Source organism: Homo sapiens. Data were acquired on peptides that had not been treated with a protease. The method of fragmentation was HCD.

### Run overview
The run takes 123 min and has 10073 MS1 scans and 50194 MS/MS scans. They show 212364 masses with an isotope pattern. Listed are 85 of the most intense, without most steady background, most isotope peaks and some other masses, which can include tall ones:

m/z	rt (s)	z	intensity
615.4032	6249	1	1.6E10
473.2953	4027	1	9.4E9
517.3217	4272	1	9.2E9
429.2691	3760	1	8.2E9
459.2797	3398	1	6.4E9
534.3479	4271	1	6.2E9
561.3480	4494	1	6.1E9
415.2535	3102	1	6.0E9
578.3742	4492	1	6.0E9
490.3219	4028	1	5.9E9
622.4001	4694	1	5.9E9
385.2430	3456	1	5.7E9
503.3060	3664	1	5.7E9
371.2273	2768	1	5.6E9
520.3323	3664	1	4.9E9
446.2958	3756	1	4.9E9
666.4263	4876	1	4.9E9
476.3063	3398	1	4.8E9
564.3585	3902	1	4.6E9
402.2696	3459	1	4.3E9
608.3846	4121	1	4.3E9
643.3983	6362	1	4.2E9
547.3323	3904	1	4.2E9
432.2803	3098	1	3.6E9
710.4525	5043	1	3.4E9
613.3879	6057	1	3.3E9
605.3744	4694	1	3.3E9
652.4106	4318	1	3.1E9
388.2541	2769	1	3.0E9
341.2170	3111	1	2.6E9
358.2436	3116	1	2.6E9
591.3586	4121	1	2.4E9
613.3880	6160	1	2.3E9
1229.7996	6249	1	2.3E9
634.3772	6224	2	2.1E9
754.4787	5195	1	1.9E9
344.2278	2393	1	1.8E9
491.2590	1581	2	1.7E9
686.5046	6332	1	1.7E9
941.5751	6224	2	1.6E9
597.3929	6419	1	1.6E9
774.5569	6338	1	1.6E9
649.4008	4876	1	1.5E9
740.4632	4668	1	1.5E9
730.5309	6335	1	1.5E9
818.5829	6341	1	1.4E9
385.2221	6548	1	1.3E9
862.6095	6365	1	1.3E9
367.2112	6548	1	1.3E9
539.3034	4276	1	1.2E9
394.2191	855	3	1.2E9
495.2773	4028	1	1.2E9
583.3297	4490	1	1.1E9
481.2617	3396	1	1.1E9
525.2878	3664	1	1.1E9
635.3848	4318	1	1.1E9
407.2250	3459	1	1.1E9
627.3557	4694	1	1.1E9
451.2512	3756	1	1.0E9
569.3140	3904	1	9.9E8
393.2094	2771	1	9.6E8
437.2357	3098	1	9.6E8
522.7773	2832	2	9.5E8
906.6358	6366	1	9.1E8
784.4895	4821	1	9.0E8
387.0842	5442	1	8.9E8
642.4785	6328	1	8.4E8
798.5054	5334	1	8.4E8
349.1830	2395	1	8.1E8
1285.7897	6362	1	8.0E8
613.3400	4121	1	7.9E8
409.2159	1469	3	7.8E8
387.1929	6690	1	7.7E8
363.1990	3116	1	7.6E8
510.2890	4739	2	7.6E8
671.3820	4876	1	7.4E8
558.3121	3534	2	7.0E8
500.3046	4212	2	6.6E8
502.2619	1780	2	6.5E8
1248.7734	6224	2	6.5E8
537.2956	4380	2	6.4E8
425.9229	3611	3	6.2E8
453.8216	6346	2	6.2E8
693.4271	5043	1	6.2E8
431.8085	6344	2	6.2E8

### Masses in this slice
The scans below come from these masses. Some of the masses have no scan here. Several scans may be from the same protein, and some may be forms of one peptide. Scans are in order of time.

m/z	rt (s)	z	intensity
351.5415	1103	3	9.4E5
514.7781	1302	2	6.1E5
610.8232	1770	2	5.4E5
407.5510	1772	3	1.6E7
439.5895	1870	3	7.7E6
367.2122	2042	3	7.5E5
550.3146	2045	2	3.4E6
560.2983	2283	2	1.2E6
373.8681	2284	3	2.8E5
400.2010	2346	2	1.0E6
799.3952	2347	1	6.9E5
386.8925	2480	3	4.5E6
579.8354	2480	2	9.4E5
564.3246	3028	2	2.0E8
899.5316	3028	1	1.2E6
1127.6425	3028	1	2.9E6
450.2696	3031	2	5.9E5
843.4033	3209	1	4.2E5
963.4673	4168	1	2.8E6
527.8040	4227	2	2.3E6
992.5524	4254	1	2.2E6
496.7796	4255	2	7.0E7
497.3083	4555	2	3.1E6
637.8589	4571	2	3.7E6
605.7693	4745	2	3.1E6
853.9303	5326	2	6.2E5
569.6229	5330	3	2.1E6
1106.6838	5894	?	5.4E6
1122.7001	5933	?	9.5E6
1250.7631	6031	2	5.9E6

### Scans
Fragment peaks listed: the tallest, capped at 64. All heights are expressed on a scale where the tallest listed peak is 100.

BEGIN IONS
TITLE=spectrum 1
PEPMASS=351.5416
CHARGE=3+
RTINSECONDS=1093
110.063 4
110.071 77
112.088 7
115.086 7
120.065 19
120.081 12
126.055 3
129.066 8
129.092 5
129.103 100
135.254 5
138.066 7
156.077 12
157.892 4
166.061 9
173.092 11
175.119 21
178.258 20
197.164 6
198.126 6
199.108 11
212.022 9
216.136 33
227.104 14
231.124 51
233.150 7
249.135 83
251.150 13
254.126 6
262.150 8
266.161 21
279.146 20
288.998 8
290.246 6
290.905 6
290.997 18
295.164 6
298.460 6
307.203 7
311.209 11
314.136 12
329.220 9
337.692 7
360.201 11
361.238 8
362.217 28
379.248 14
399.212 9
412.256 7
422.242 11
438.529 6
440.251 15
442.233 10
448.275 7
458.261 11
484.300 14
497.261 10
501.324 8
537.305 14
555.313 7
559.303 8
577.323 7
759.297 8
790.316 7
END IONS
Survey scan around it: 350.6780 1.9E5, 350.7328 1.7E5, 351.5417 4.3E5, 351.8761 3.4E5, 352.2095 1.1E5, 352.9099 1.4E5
Sequence: KHIPESKLT [0.99]
From: Mitochondrial proton/calcium exchanger protein (LETM1, O95202)
Annotated peaks: 120.065 y1; 233.150 y2; 361.238 y3; 448.275 y4; 577.323 y5; 337.692 y6++; 266.161 b2; 379.248 b3; 559.303 y5-H2O; 249.135 b2-NH3; 362.217 b3-NH3; 311.209 SKL-H2O internal; 314.136 PES internal; 329.220 SKL internal; 442.233 PESK internal; 458.261 ESKL internal; 555.313 PESKL internal; 110.071 immonium H

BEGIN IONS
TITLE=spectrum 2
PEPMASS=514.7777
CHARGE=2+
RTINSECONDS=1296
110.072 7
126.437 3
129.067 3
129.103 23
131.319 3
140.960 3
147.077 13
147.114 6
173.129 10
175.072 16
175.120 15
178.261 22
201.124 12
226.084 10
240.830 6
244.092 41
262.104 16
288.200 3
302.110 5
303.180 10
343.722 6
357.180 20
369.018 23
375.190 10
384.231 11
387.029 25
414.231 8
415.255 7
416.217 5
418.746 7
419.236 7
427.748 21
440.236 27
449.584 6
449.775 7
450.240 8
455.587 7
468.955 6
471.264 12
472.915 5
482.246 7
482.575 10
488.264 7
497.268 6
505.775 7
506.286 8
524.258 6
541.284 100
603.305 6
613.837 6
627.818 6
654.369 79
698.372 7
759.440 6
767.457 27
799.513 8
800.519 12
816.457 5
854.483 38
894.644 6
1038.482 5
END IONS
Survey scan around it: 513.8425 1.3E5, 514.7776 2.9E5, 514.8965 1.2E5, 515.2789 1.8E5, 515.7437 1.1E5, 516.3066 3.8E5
Sequence: SSSLITHQR [0.99]
From: Zinc finger protein 256 (ZNF256, Q9Y2P7)
Annotated peaks: 175.120 y1; 303.180 y2; 440.236 y3; 541.284 y4; 654.369 y5; 767.457 y6; 384.231 y6++; 854.483 y7; 427.748 y7++; 471.264 y8++; 175.072 b2; 262.104 b3; 375.190 b4; 488.264 b5; 524.258 y4-NH3; 418.746 y7-H2O++; 419.236 y7-NH3++; 244.092 b3-H2O; 357.180 b4-H2O; 147.077 a2; 505.775 precursor-H2O++; 173.129 SL-CO internal; 201.124 SL internal; 415.255 SLIT internal; 110.072 immonium H

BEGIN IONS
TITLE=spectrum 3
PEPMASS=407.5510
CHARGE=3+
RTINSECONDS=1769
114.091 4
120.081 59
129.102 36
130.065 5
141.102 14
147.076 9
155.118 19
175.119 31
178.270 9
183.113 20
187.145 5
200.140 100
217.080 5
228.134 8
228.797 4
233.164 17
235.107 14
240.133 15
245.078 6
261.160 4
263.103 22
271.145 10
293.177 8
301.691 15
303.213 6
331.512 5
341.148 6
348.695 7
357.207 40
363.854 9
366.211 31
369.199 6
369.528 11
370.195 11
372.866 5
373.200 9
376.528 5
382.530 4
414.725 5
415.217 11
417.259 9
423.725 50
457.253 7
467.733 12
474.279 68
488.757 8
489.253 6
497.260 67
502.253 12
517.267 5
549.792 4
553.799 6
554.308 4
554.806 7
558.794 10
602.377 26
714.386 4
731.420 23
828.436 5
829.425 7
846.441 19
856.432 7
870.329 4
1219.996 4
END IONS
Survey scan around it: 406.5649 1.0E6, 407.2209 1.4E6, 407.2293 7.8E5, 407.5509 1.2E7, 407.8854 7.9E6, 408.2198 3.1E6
Sequence: NIFDEKGNKR [0.99]
From: Cell cycle progression protein 1 (CCPG1, Q9ULG6)
Annotated peaks: 175.119 y1; 303.213 y2; 417.259 y3; 474.279 y4; 602.377 y5; 301.691 y5++; 731.420 y6; 366.211 y6++; 846.441 y7; 423.725 y7++; 497.260 y8++; 553.799 y9++; 228.134 b2; 457.253 y4-NH3; 293.177 y5-NH3++; 714.386 y6-NH3; 357.207 y6-H2O++; 828.436 y7-H2O; 829.425 y7-NH3; 414.725 y7-H2O++; 415.217 y7-NH3++; 200.140 a2; 217.080 DE-CO internal; 233.164 IF-CO internal; 235.107 FD-CO internal; 245.078 DE internal; 261.160 IF internal; 263.103 FD internal; 120.081 immonium F

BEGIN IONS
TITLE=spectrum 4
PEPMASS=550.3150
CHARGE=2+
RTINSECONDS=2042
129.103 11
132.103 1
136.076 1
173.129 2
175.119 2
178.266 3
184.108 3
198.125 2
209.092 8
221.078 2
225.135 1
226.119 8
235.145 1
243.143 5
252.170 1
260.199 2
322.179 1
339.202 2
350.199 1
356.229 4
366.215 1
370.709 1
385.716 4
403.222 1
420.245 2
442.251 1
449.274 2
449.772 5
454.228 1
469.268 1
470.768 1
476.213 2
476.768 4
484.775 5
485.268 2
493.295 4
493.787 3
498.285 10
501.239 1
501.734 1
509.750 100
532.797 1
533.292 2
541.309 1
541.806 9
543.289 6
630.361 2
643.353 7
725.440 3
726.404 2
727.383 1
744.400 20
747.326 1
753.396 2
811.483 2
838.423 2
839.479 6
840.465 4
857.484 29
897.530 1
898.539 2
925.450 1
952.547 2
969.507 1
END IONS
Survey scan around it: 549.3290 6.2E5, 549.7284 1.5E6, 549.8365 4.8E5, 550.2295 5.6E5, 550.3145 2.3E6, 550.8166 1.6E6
Sequence: NKINRVNEL [0.99]
From: Aftiphilin (AFTPH, Q6ULP2)
Annotated peaks: 132.103 y1; 630.361 y5; 744.400 y6; 857.484 y7; 493.295 y8++; 243.143 b2; 356.229 b3; 725.440 b6; 839.479 b7; 420.245 b7++; 484.775 b8++; 726.404 y6-H2O; 727.383 y6-NH3; 840.465 y7-NH3; 225.135 b2-H2O; 226.119 b2-NH3; 339.202 b3-NH3; 541.309 precursor-H2O++; 541.806 precursor-NH3++

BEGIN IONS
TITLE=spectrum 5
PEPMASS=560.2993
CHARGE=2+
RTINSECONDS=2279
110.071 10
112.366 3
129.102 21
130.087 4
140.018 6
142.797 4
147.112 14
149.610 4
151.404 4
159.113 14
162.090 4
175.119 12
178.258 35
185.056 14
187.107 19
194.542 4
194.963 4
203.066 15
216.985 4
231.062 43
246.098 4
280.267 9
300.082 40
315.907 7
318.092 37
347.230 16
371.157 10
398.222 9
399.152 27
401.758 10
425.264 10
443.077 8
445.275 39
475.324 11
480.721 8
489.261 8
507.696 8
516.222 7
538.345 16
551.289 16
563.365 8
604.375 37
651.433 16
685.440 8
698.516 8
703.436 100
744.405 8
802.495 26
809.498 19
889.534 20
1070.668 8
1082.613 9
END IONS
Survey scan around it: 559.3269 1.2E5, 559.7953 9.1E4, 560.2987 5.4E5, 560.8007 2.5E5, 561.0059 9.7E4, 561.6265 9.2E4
Sequence: DDSVVEKSLK [0.99]
From: Mitochondrial proton/calcium exchanger protein (LETM1, O95202)
Annotated peaks: 147.112 y1; 347.230 y3; 475.324 y4; 604.375 y5; 703.436 y6; 802.495 y7; 401.758 y7++; 889.534 y8; 445.275 y8++; 231.062 b2; 318.092 b3; 516.222 b5; 129.102 y1-H2O; 130.087 y1-NH3; 300.082 b3-H2O; 399.152 b4-H2O; 203.066 a2; 551.289 precursor-H2O++; 159.113 SV-CO internal; 187.107 SV internal

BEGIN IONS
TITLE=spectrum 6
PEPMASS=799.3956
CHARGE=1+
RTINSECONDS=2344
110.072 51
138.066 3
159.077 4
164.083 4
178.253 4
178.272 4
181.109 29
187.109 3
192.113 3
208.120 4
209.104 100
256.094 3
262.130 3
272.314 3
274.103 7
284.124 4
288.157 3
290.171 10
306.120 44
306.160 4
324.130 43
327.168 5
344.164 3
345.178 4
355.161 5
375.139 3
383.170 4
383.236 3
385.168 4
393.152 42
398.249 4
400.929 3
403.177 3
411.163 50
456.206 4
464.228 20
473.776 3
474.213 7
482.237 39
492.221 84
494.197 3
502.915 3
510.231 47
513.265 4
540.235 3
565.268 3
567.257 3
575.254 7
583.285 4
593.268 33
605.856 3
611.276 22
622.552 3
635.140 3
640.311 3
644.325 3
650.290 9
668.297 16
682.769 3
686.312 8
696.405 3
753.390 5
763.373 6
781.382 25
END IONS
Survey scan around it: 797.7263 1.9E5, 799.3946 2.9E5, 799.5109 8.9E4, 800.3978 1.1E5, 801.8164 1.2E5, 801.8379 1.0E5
Sequence: HADSVTGL [0.99]
From: U5 small nuclear ribonucleoprotein 40 kDa protein (SNRNP40, Q96DI7)
Annotated peaks: 290.171 y3; 209.104 b2; 324.130 b3; 411.163 b4; 510.231 b5; 611.276 b6; 668.297 b7; 644.325 y7-H2O; 393.152 b4-H2O; 492.221 b5-H2O; 593.268 b6-H2O; 650.290 b7-H2O; 181.109 a2; 383.170 a4; 482.237 a5; 583.285 a6; 781.382 precursor-H2O; 159.077 TG internal; 187.109 SV internal; 256.094 ADS-H2O internal; 274.103 ADS internal; 288.157 SVT internal; 345.178 SVTG internal; 110.072 immonium H

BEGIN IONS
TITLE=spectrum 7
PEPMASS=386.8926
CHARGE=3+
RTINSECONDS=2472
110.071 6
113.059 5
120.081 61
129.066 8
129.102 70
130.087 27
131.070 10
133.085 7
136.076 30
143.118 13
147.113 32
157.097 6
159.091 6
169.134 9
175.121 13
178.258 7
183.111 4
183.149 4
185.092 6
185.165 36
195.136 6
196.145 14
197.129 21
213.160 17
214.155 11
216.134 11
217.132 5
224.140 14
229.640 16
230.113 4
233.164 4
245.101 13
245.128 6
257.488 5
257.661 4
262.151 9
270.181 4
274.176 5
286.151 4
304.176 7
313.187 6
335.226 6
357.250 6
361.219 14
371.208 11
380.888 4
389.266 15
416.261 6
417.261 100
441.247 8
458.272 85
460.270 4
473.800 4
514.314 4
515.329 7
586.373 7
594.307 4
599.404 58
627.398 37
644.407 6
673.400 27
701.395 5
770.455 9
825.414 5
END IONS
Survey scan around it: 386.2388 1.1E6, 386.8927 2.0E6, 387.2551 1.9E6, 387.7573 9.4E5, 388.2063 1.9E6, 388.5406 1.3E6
Sequence: QIFPSKPVSR [0.99]
From: Protein cereblon (CRBN, Q96SW2)
Annotated peaks: 175.121 y1; 262.151 y2; 361.219 y3; 458.272 y4; 229.640 y4++; 586.373 y5; 673.400 y6; 770.455 y7; 257.488 y7+++; 701.395 b6; 245.128 y2-NH3; 441.247 y4-NH3; 224.140 b2-H2O; 371.208 b3-H2O; 214.155 a2; 380.888 precursor-H2O+++; 313.187 PSK internal; 120.081 immonium F

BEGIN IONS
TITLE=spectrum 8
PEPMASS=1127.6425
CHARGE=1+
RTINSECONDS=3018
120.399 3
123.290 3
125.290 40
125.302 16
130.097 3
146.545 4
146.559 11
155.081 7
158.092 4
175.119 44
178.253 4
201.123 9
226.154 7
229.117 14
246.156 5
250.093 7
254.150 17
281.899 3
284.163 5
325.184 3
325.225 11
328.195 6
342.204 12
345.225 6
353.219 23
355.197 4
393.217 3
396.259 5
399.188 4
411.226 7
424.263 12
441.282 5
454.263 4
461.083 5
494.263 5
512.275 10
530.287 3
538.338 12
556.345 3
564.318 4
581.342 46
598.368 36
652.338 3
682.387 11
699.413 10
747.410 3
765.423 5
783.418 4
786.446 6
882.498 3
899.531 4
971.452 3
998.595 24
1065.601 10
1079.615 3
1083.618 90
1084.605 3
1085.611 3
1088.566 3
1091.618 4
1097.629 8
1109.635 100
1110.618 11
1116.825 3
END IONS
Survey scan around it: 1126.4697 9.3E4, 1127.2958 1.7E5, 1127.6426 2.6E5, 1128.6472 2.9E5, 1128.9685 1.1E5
Sequence: EVISTPGVVAR [0.99]
From: Importin subunit alpha-5 (KPNA1, P52294)
Annotated peaks: 175.119 y1; 246.156 y2; 345.225 y3; 598.368 y6; 699.413 y7; 786.446 y8; 899.531 y9; 998.595 y10; 229.117 b2; 342.204 b3; 530.287 b5; 783.418 b8; 882.498 b9; 581.342 y6-NH3; 682.387 y7-NH3; 512.275 b5-H2O; 765.423 b8-H2O; 201.123 a2; 1109.635 precursor-H2O; 1110.618 precursor-NH3; 155.081 PG internal; 254.150 PGV internal; 353.219 PGVV internal; 355.197 TPGV internal

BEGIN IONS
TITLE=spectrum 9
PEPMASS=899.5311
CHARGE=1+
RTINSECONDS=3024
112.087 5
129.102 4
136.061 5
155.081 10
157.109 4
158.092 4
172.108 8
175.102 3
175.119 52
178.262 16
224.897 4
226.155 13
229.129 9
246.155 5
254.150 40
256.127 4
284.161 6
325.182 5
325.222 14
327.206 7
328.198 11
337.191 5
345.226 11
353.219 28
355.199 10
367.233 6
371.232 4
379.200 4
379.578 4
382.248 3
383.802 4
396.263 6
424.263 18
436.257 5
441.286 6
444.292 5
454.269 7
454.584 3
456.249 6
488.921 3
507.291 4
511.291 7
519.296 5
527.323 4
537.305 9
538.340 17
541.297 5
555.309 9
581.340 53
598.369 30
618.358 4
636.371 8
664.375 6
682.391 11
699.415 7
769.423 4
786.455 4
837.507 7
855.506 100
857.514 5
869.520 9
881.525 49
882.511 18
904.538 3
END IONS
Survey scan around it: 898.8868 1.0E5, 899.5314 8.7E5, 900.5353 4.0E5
Against scan 8, this peptide measures about 228.11 Da lighter. Shared peaks include that scan's y1, y2, y3, y6, y7 and y8. Shifted by that mass: scan 8's b8 to 555.309 (b6 here).
Sequence: ISTPGVVAR [0.99]
From: Importin subunit alpha-5 (KPNA1, P52294)
Annotated peaks: 175.119 y1; 246.155 y2; 345.226 y3; 444.292 y4; 598.369 y6; 699.415 y7; 786.455 y8; 456.249 b5; 555.309 b6; 157.109 y1-H2O; 581.340 y6-NH3; 682.391 y7-NH3; 769.423 y8-NH3; 537.305 b6-H2O; 636.371 b7-H2O; 527.323 a6; 881.525 precursor-H2O; 882.511 precursor-NH3; 254.150 PGV internal; 256.127 TPG internal; 327.206 GVVA internal; 353.219 PGVV internal; 355.199 TPGV internal; 112.087 immonium R-NH3

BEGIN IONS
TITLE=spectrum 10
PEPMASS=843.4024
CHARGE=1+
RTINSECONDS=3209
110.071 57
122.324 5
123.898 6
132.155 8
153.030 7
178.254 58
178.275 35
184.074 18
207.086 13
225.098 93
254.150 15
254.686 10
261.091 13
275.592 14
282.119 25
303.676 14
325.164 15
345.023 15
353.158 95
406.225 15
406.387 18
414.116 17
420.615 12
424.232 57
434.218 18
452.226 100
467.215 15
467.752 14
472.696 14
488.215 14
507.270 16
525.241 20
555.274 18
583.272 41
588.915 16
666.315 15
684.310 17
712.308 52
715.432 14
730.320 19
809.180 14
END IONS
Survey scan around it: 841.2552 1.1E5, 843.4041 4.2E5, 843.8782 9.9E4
Sequence: HSGAVMEL [0.98]
From: U5 small nuclear ribonucleoprotein 40 kDa protein (SNRNP40, Q96DI7)
Annotated peaks: 225.098 b2; 282.119 b3; 353.158 b4; 452.226 b5; 583.272 b6; 712.308 b7; 434.218 b5-H2O; 325.164 a4; 424.232 a5; 555.274 a6; 684.310 a7; 261.091 ME internal; 110.071 immonium H

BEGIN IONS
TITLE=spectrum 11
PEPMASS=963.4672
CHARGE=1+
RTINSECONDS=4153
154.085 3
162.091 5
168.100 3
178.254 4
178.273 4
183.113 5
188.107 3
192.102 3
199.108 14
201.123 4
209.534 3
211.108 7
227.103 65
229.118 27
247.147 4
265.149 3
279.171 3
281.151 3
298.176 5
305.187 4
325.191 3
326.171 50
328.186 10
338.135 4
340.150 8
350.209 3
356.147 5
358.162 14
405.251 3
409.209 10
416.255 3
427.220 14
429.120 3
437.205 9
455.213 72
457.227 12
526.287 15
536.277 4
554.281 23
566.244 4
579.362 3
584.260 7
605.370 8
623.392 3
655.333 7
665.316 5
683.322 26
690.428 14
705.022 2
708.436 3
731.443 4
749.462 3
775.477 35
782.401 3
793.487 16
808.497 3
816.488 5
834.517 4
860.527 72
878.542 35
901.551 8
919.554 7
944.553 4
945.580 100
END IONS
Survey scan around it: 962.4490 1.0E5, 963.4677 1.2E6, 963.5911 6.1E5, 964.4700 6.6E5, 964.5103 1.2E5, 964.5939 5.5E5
Sequence: PEVEVEVY [0.99]
From: Uncharacterized protein KIAA0930 (KIAA0930, Q6ICG6)
Annotated peaks: 281.151 y2; 227.103 b2; 326.171 b3; 455.213 b4; 554.281 b5; 683.322 b6; 437.205 b4-H2O; 536.277 b5-H2O; 665.316 b6-H2O; 199.108 a2; 298.176 a3; 427.220 a4; 526.287 a5; 655.333 a6; 328.186 VEV internal; 340.150 EVE-H2O internal; 358.162 EVE internal; 457.227 EVEV internal

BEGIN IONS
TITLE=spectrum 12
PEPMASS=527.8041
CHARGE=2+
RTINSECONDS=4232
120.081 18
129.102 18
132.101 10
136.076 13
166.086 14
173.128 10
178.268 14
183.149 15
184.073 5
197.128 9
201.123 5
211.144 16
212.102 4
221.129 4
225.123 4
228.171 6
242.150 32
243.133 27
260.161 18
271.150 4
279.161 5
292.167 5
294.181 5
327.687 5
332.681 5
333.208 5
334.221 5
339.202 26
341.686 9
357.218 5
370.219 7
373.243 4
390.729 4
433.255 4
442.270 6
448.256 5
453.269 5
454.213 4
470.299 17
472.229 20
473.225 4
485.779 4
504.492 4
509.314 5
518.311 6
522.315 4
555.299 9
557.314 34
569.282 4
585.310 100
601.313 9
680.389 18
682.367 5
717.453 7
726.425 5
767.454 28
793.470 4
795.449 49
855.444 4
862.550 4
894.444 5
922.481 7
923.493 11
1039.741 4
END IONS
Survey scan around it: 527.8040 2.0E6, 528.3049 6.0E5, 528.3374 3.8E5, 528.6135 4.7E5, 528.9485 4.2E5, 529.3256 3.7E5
Sequence: NRNSIPLQL [0.99]
From: F-box/LRR-repeat protein 6 (FBXL6, Q8N531)
Annotated peaks: 132.101 y1; 260.161 y2; 373.243 y3; 470.299 y4; 271.150 b2; 472.229 b4; 585.310 b5; 682.367 b6; 341.686 b6++; 795.449 b7; 923.493 b8; 242.150 y2-H2O; 243.133 y2-NH3; 453.269 y4-NH3; 454.213 b4-H2O; 332.681 b6-H2O++; 557.314 a5; 767.454 a7; 339.202 PLQ internal

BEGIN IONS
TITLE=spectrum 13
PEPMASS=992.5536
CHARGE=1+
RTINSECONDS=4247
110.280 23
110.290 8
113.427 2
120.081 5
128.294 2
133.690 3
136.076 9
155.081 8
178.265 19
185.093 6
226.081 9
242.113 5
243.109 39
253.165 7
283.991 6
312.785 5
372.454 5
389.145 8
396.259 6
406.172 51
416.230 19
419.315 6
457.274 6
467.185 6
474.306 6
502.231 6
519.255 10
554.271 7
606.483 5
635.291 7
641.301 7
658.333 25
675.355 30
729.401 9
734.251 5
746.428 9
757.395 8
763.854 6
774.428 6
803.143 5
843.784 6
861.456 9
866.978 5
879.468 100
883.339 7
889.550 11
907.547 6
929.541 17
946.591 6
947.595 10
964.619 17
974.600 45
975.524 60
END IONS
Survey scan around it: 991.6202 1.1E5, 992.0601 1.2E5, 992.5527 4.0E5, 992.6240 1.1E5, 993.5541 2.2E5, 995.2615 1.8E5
Sequence: NQYLRVSL [0.99]
From: Cell cycle progression protein 1 (CCPG1, Q9ULG6)
Annotated peaks: 474.306 y4; 243.109 b2; 406.172 b3; 519.255 b4; 675.355 b5; 774.428 b6; 861.456 b7; 457.274 y4-NH3; 502.231 b4-NH3; 658.333 b5-NH3; 757.395 b6-NH3; 746.428 a6; 975.524 precursor-NH3; 136.076 immonium Y

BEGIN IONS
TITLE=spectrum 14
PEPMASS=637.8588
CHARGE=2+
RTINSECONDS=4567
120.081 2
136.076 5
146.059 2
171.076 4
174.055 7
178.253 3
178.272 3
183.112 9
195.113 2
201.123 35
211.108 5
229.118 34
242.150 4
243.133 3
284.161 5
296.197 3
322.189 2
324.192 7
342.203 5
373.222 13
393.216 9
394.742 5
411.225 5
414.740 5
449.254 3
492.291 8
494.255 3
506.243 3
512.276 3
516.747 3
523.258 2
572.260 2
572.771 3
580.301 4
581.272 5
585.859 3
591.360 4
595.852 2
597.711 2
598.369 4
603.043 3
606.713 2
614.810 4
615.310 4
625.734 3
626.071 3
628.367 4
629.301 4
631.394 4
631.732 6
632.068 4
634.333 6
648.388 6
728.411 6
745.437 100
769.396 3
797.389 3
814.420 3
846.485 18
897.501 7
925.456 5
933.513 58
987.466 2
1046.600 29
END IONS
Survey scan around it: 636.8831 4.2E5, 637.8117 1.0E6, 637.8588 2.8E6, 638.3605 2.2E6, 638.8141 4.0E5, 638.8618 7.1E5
Against scan 8, this peptide measures about 147.07 Da heavier. Shared peaks include scan 8's b2 and b3. Moved by the same mass: scan 8's y1 to 322.189 (y2 here), y3 to 492.291 (y4 here), y6 to 745.437 (y7 here), y7 to 846.485 (y8 here), y8 to 933.513 (y9 here).
Sequence: EVISTPGVVARF [0.99]
From: Importin subunit alpha-5 (KPNA1, P52294)
Annotated peaks: 322.189 y2; 492.291 y4; 591.360 y5; 648.388 y6; 745.437 y7; 373.222 y7++; 846.485 y8; 933.513 y9; 1046.600 y10; 229.118 b2; 342.203 b3; 728.411 y7-NH3; 414.740 y8-H2O++; 211.108 b2-H2O; 324.192 b3-H2O; 411.225 b4-H2O; 512.276 b5-H2O; 201.123 a2; 120.081 immonium F

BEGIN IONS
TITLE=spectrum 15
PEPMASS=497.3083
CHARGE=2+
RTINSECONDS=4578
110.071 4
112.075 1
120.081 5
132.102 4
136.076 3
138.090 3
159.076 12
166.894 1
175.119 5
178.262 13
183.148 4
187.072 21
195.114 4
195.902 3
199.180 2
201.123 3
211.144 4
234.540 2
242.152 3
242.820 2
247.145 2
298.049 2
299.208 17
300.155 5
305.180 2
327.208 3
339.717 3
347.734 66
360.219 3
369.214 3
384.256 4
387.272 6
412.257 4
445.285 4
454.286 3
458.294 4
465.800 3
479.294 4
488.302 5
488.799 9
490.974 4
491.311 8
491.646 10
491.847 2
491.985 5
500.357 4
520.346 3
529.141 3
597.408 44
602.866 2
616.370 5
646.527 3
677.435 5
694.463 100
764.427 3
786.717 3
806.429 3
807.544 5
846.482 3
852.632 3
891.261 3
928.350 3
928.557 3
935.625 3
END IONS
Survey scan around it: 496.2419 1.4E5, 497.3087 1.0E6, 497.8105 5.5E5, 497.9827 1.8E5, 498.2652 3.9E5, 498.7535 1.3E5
Sequence: DALPPIVLR [0.99]
From: Winged helix repair factor 1 (WHR1, P49842)
Annotated peaks: 175.119 y1; 387.272 y3; 500.357 y4; 597.408 y5; 299.208 y5++; 694.463 y6; 347.734 y6++; 807.544 y7; 187.072 b2; 300.155 b3; 677.435 y6-NH3; 159.076 a2; 488.302 precursor-H2O++; 488.799 precursor-NH3++; 183.148 LP-CO internal; 195.114 PP internal; 211.144 LP internal

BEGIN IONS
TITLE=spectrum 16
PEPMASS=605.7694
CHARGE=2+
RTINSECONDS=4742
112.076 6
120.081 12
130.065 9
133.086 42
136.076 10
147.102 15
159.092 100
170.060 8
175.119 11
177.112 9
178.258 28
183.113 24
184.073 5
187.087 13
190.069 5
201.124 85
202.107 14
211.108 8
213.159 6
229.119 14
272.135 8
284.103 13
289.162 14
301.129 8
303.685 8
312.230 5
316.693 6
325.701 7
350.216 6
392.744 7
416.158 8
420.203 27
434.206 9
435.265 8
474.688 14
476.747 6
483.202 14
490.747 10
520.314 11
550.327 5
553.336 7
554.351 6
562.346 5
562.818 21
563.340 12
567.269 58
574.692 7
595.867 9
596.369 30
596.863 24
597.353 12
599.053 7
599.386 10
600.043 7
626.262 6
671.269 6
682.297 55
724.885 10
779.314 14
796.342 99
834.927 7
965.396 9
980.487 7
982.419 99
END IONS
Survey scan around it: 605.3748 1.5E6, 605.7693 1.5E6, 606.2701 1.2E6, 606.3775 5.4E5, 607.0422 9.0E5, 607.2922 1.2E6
Sequence: EVWNDFMNR [0.99]
From: R3H domain-containing protein 4 (R3HDM4, Q96D70)
Annotated peaks: 175.119 y1; 289.162 y2; 420.203 y3; 567.269 y4; 682.297 y5; 796.342 y6; 982.419 y7; 229.119 b2; 272.135 y2-NH3; 779.314 y6-NH3; 965.396 y7-NH3; 483.202 y7-NH3++; 211.108 b2-H2O; 626.262 b5-H2O; 201.124 a2; 301.129 WN internal; 416.158 WND internal; 120.081 immonium F; 159.092 immonium W

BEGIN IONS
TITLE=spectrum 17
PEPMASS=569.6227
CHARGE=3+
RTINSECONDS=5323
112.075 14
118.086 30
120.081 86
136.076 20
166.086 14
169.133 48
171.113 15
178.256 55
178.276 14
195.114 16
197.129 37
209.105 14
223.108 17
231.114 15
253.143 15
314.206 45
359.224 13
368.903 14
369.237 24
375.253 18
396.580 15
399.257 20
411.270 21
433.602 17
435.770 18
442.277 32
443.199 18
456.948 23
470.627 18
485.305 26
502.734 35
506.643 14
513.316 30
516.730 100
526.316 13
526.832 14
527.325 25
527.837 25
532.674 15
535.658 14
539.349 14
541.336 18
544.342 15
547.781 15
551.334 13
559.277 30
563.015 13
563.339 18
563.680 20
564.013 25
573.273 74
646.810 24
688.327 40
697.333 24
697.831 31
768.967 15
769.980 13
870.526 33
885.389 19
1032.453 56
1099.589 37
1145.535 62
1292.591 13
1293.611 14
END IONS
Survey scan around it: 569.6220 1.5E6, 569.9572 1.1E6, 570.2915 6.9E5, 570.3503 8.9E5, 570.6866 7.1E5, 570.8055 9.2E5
Sequence: AHTHPPDEFLFTPVV [0.99]
From: Macrophage colony-stimulating factor 1 receptor (CSF1R, P07333)
Annotated peaks: 118.086 y1; 314.206 y3; 209.105 b2; 885.389 b8; 443.199 b8++; 1032.453 b9; 516.730 b9++; 1145.535 b10; 573.273 b10++; 1292.591 b11; 646.810 b11++; 697.333 b12++; 688.327 b12-H2O++; 120.081 immonium F; 697.831 b12++ M+1

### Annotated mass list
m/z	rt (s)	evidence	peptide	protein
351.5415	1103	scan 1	KHIPESKLT	LETM1
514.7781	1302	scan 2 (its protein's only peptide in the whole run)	SSSLITHQR	ZNF256 (rests on one peptide)
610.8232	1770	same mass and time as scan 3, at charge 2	NIFDEKGNKR	CCPG1
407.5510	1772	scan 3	NIFDEKGNKR	CCPG1
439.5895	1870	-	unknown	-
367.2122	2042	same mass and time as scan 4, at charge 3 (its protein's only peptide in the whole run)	NKINRVNEL	AFTPH (rests on one peptide)
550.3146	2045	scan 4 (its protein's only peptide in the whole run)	NKINRVNEL	AFTPH (rests on one peptide)
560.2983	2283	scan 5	DDSVVEKSLK	LETM1
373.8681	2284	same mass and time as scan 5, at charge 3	DDSVVEKSLK	LETM1
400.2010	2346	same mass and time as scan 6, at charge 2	HADSVTGL	SNRNP40
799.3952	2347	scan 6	HADSVTGL	SNRNP40
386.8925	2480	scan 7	QIFPSKPVSR	CRBN
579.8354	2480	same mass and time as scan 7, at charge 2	QIFPSKPVSR	CRBN
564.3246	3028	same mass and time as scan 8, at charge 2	EVISTPGVVAR	KPNA1
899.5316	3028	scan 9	ISTPGVVAR	KPNA1
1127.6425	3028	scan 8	EVISTPGVVAR	KPNA1
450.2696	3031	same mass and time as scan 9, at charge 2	ISTPGVVAR	KPNA1
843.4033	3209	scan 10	HSGAVMEL	SNRNP40
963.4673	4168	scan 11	PEVEVEVY	KIAA0930
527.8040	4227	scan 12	NRNSIPLQL	FBXL6
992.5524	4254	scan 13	NQYLRVSL	CCPG1
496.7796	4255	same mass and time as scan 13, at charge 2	NQYLRVSL	CCPG1
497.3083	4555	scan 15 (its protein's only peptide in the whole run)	DALPPIVLR	WHR1 (rests on one peptide)
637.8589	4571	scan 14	EVISTPGVVARF	KPNA1
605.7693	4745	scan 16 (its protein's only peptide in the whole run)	EVWNDFMNR	R3HDM4 (rests on one peptide)
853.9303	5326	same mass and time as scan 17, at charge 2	AHTHPPDEFLFTPVV	CSF1R
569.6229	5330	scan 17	AHTHPPDEFLFTPVV	CSF1R
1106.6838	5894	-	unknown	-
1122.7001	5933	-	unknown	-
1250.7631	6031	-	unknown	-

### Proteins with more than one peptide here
- Scans 1 and 5: 2 peptides of Mitochondrial proton/calcium exchanger protein (LETM1, O95202). These scans cover residues 116-125 and 661-669 of its 739 residues.
- Scans 3 and 13: 2 peptides of Cell cycle progression protein 1 (CCPG1, Q9ULG6). These scans cover residues 307-314 and 542-551 of its 757 residues.
- Scans 6 and 10: 2 peptides of U5 small nuclear ribonucleoprotein 40 kDa protein (SNRNP40, Q96DI7). These scans cover residues 108-115 and 234-241 of its 357 residues.
- Scans 8, 9 and 14: 3 peptides of Importin subunit alpha-5 (KPNA1, P52294). These scans cover residues 120-131 of its 538 residues.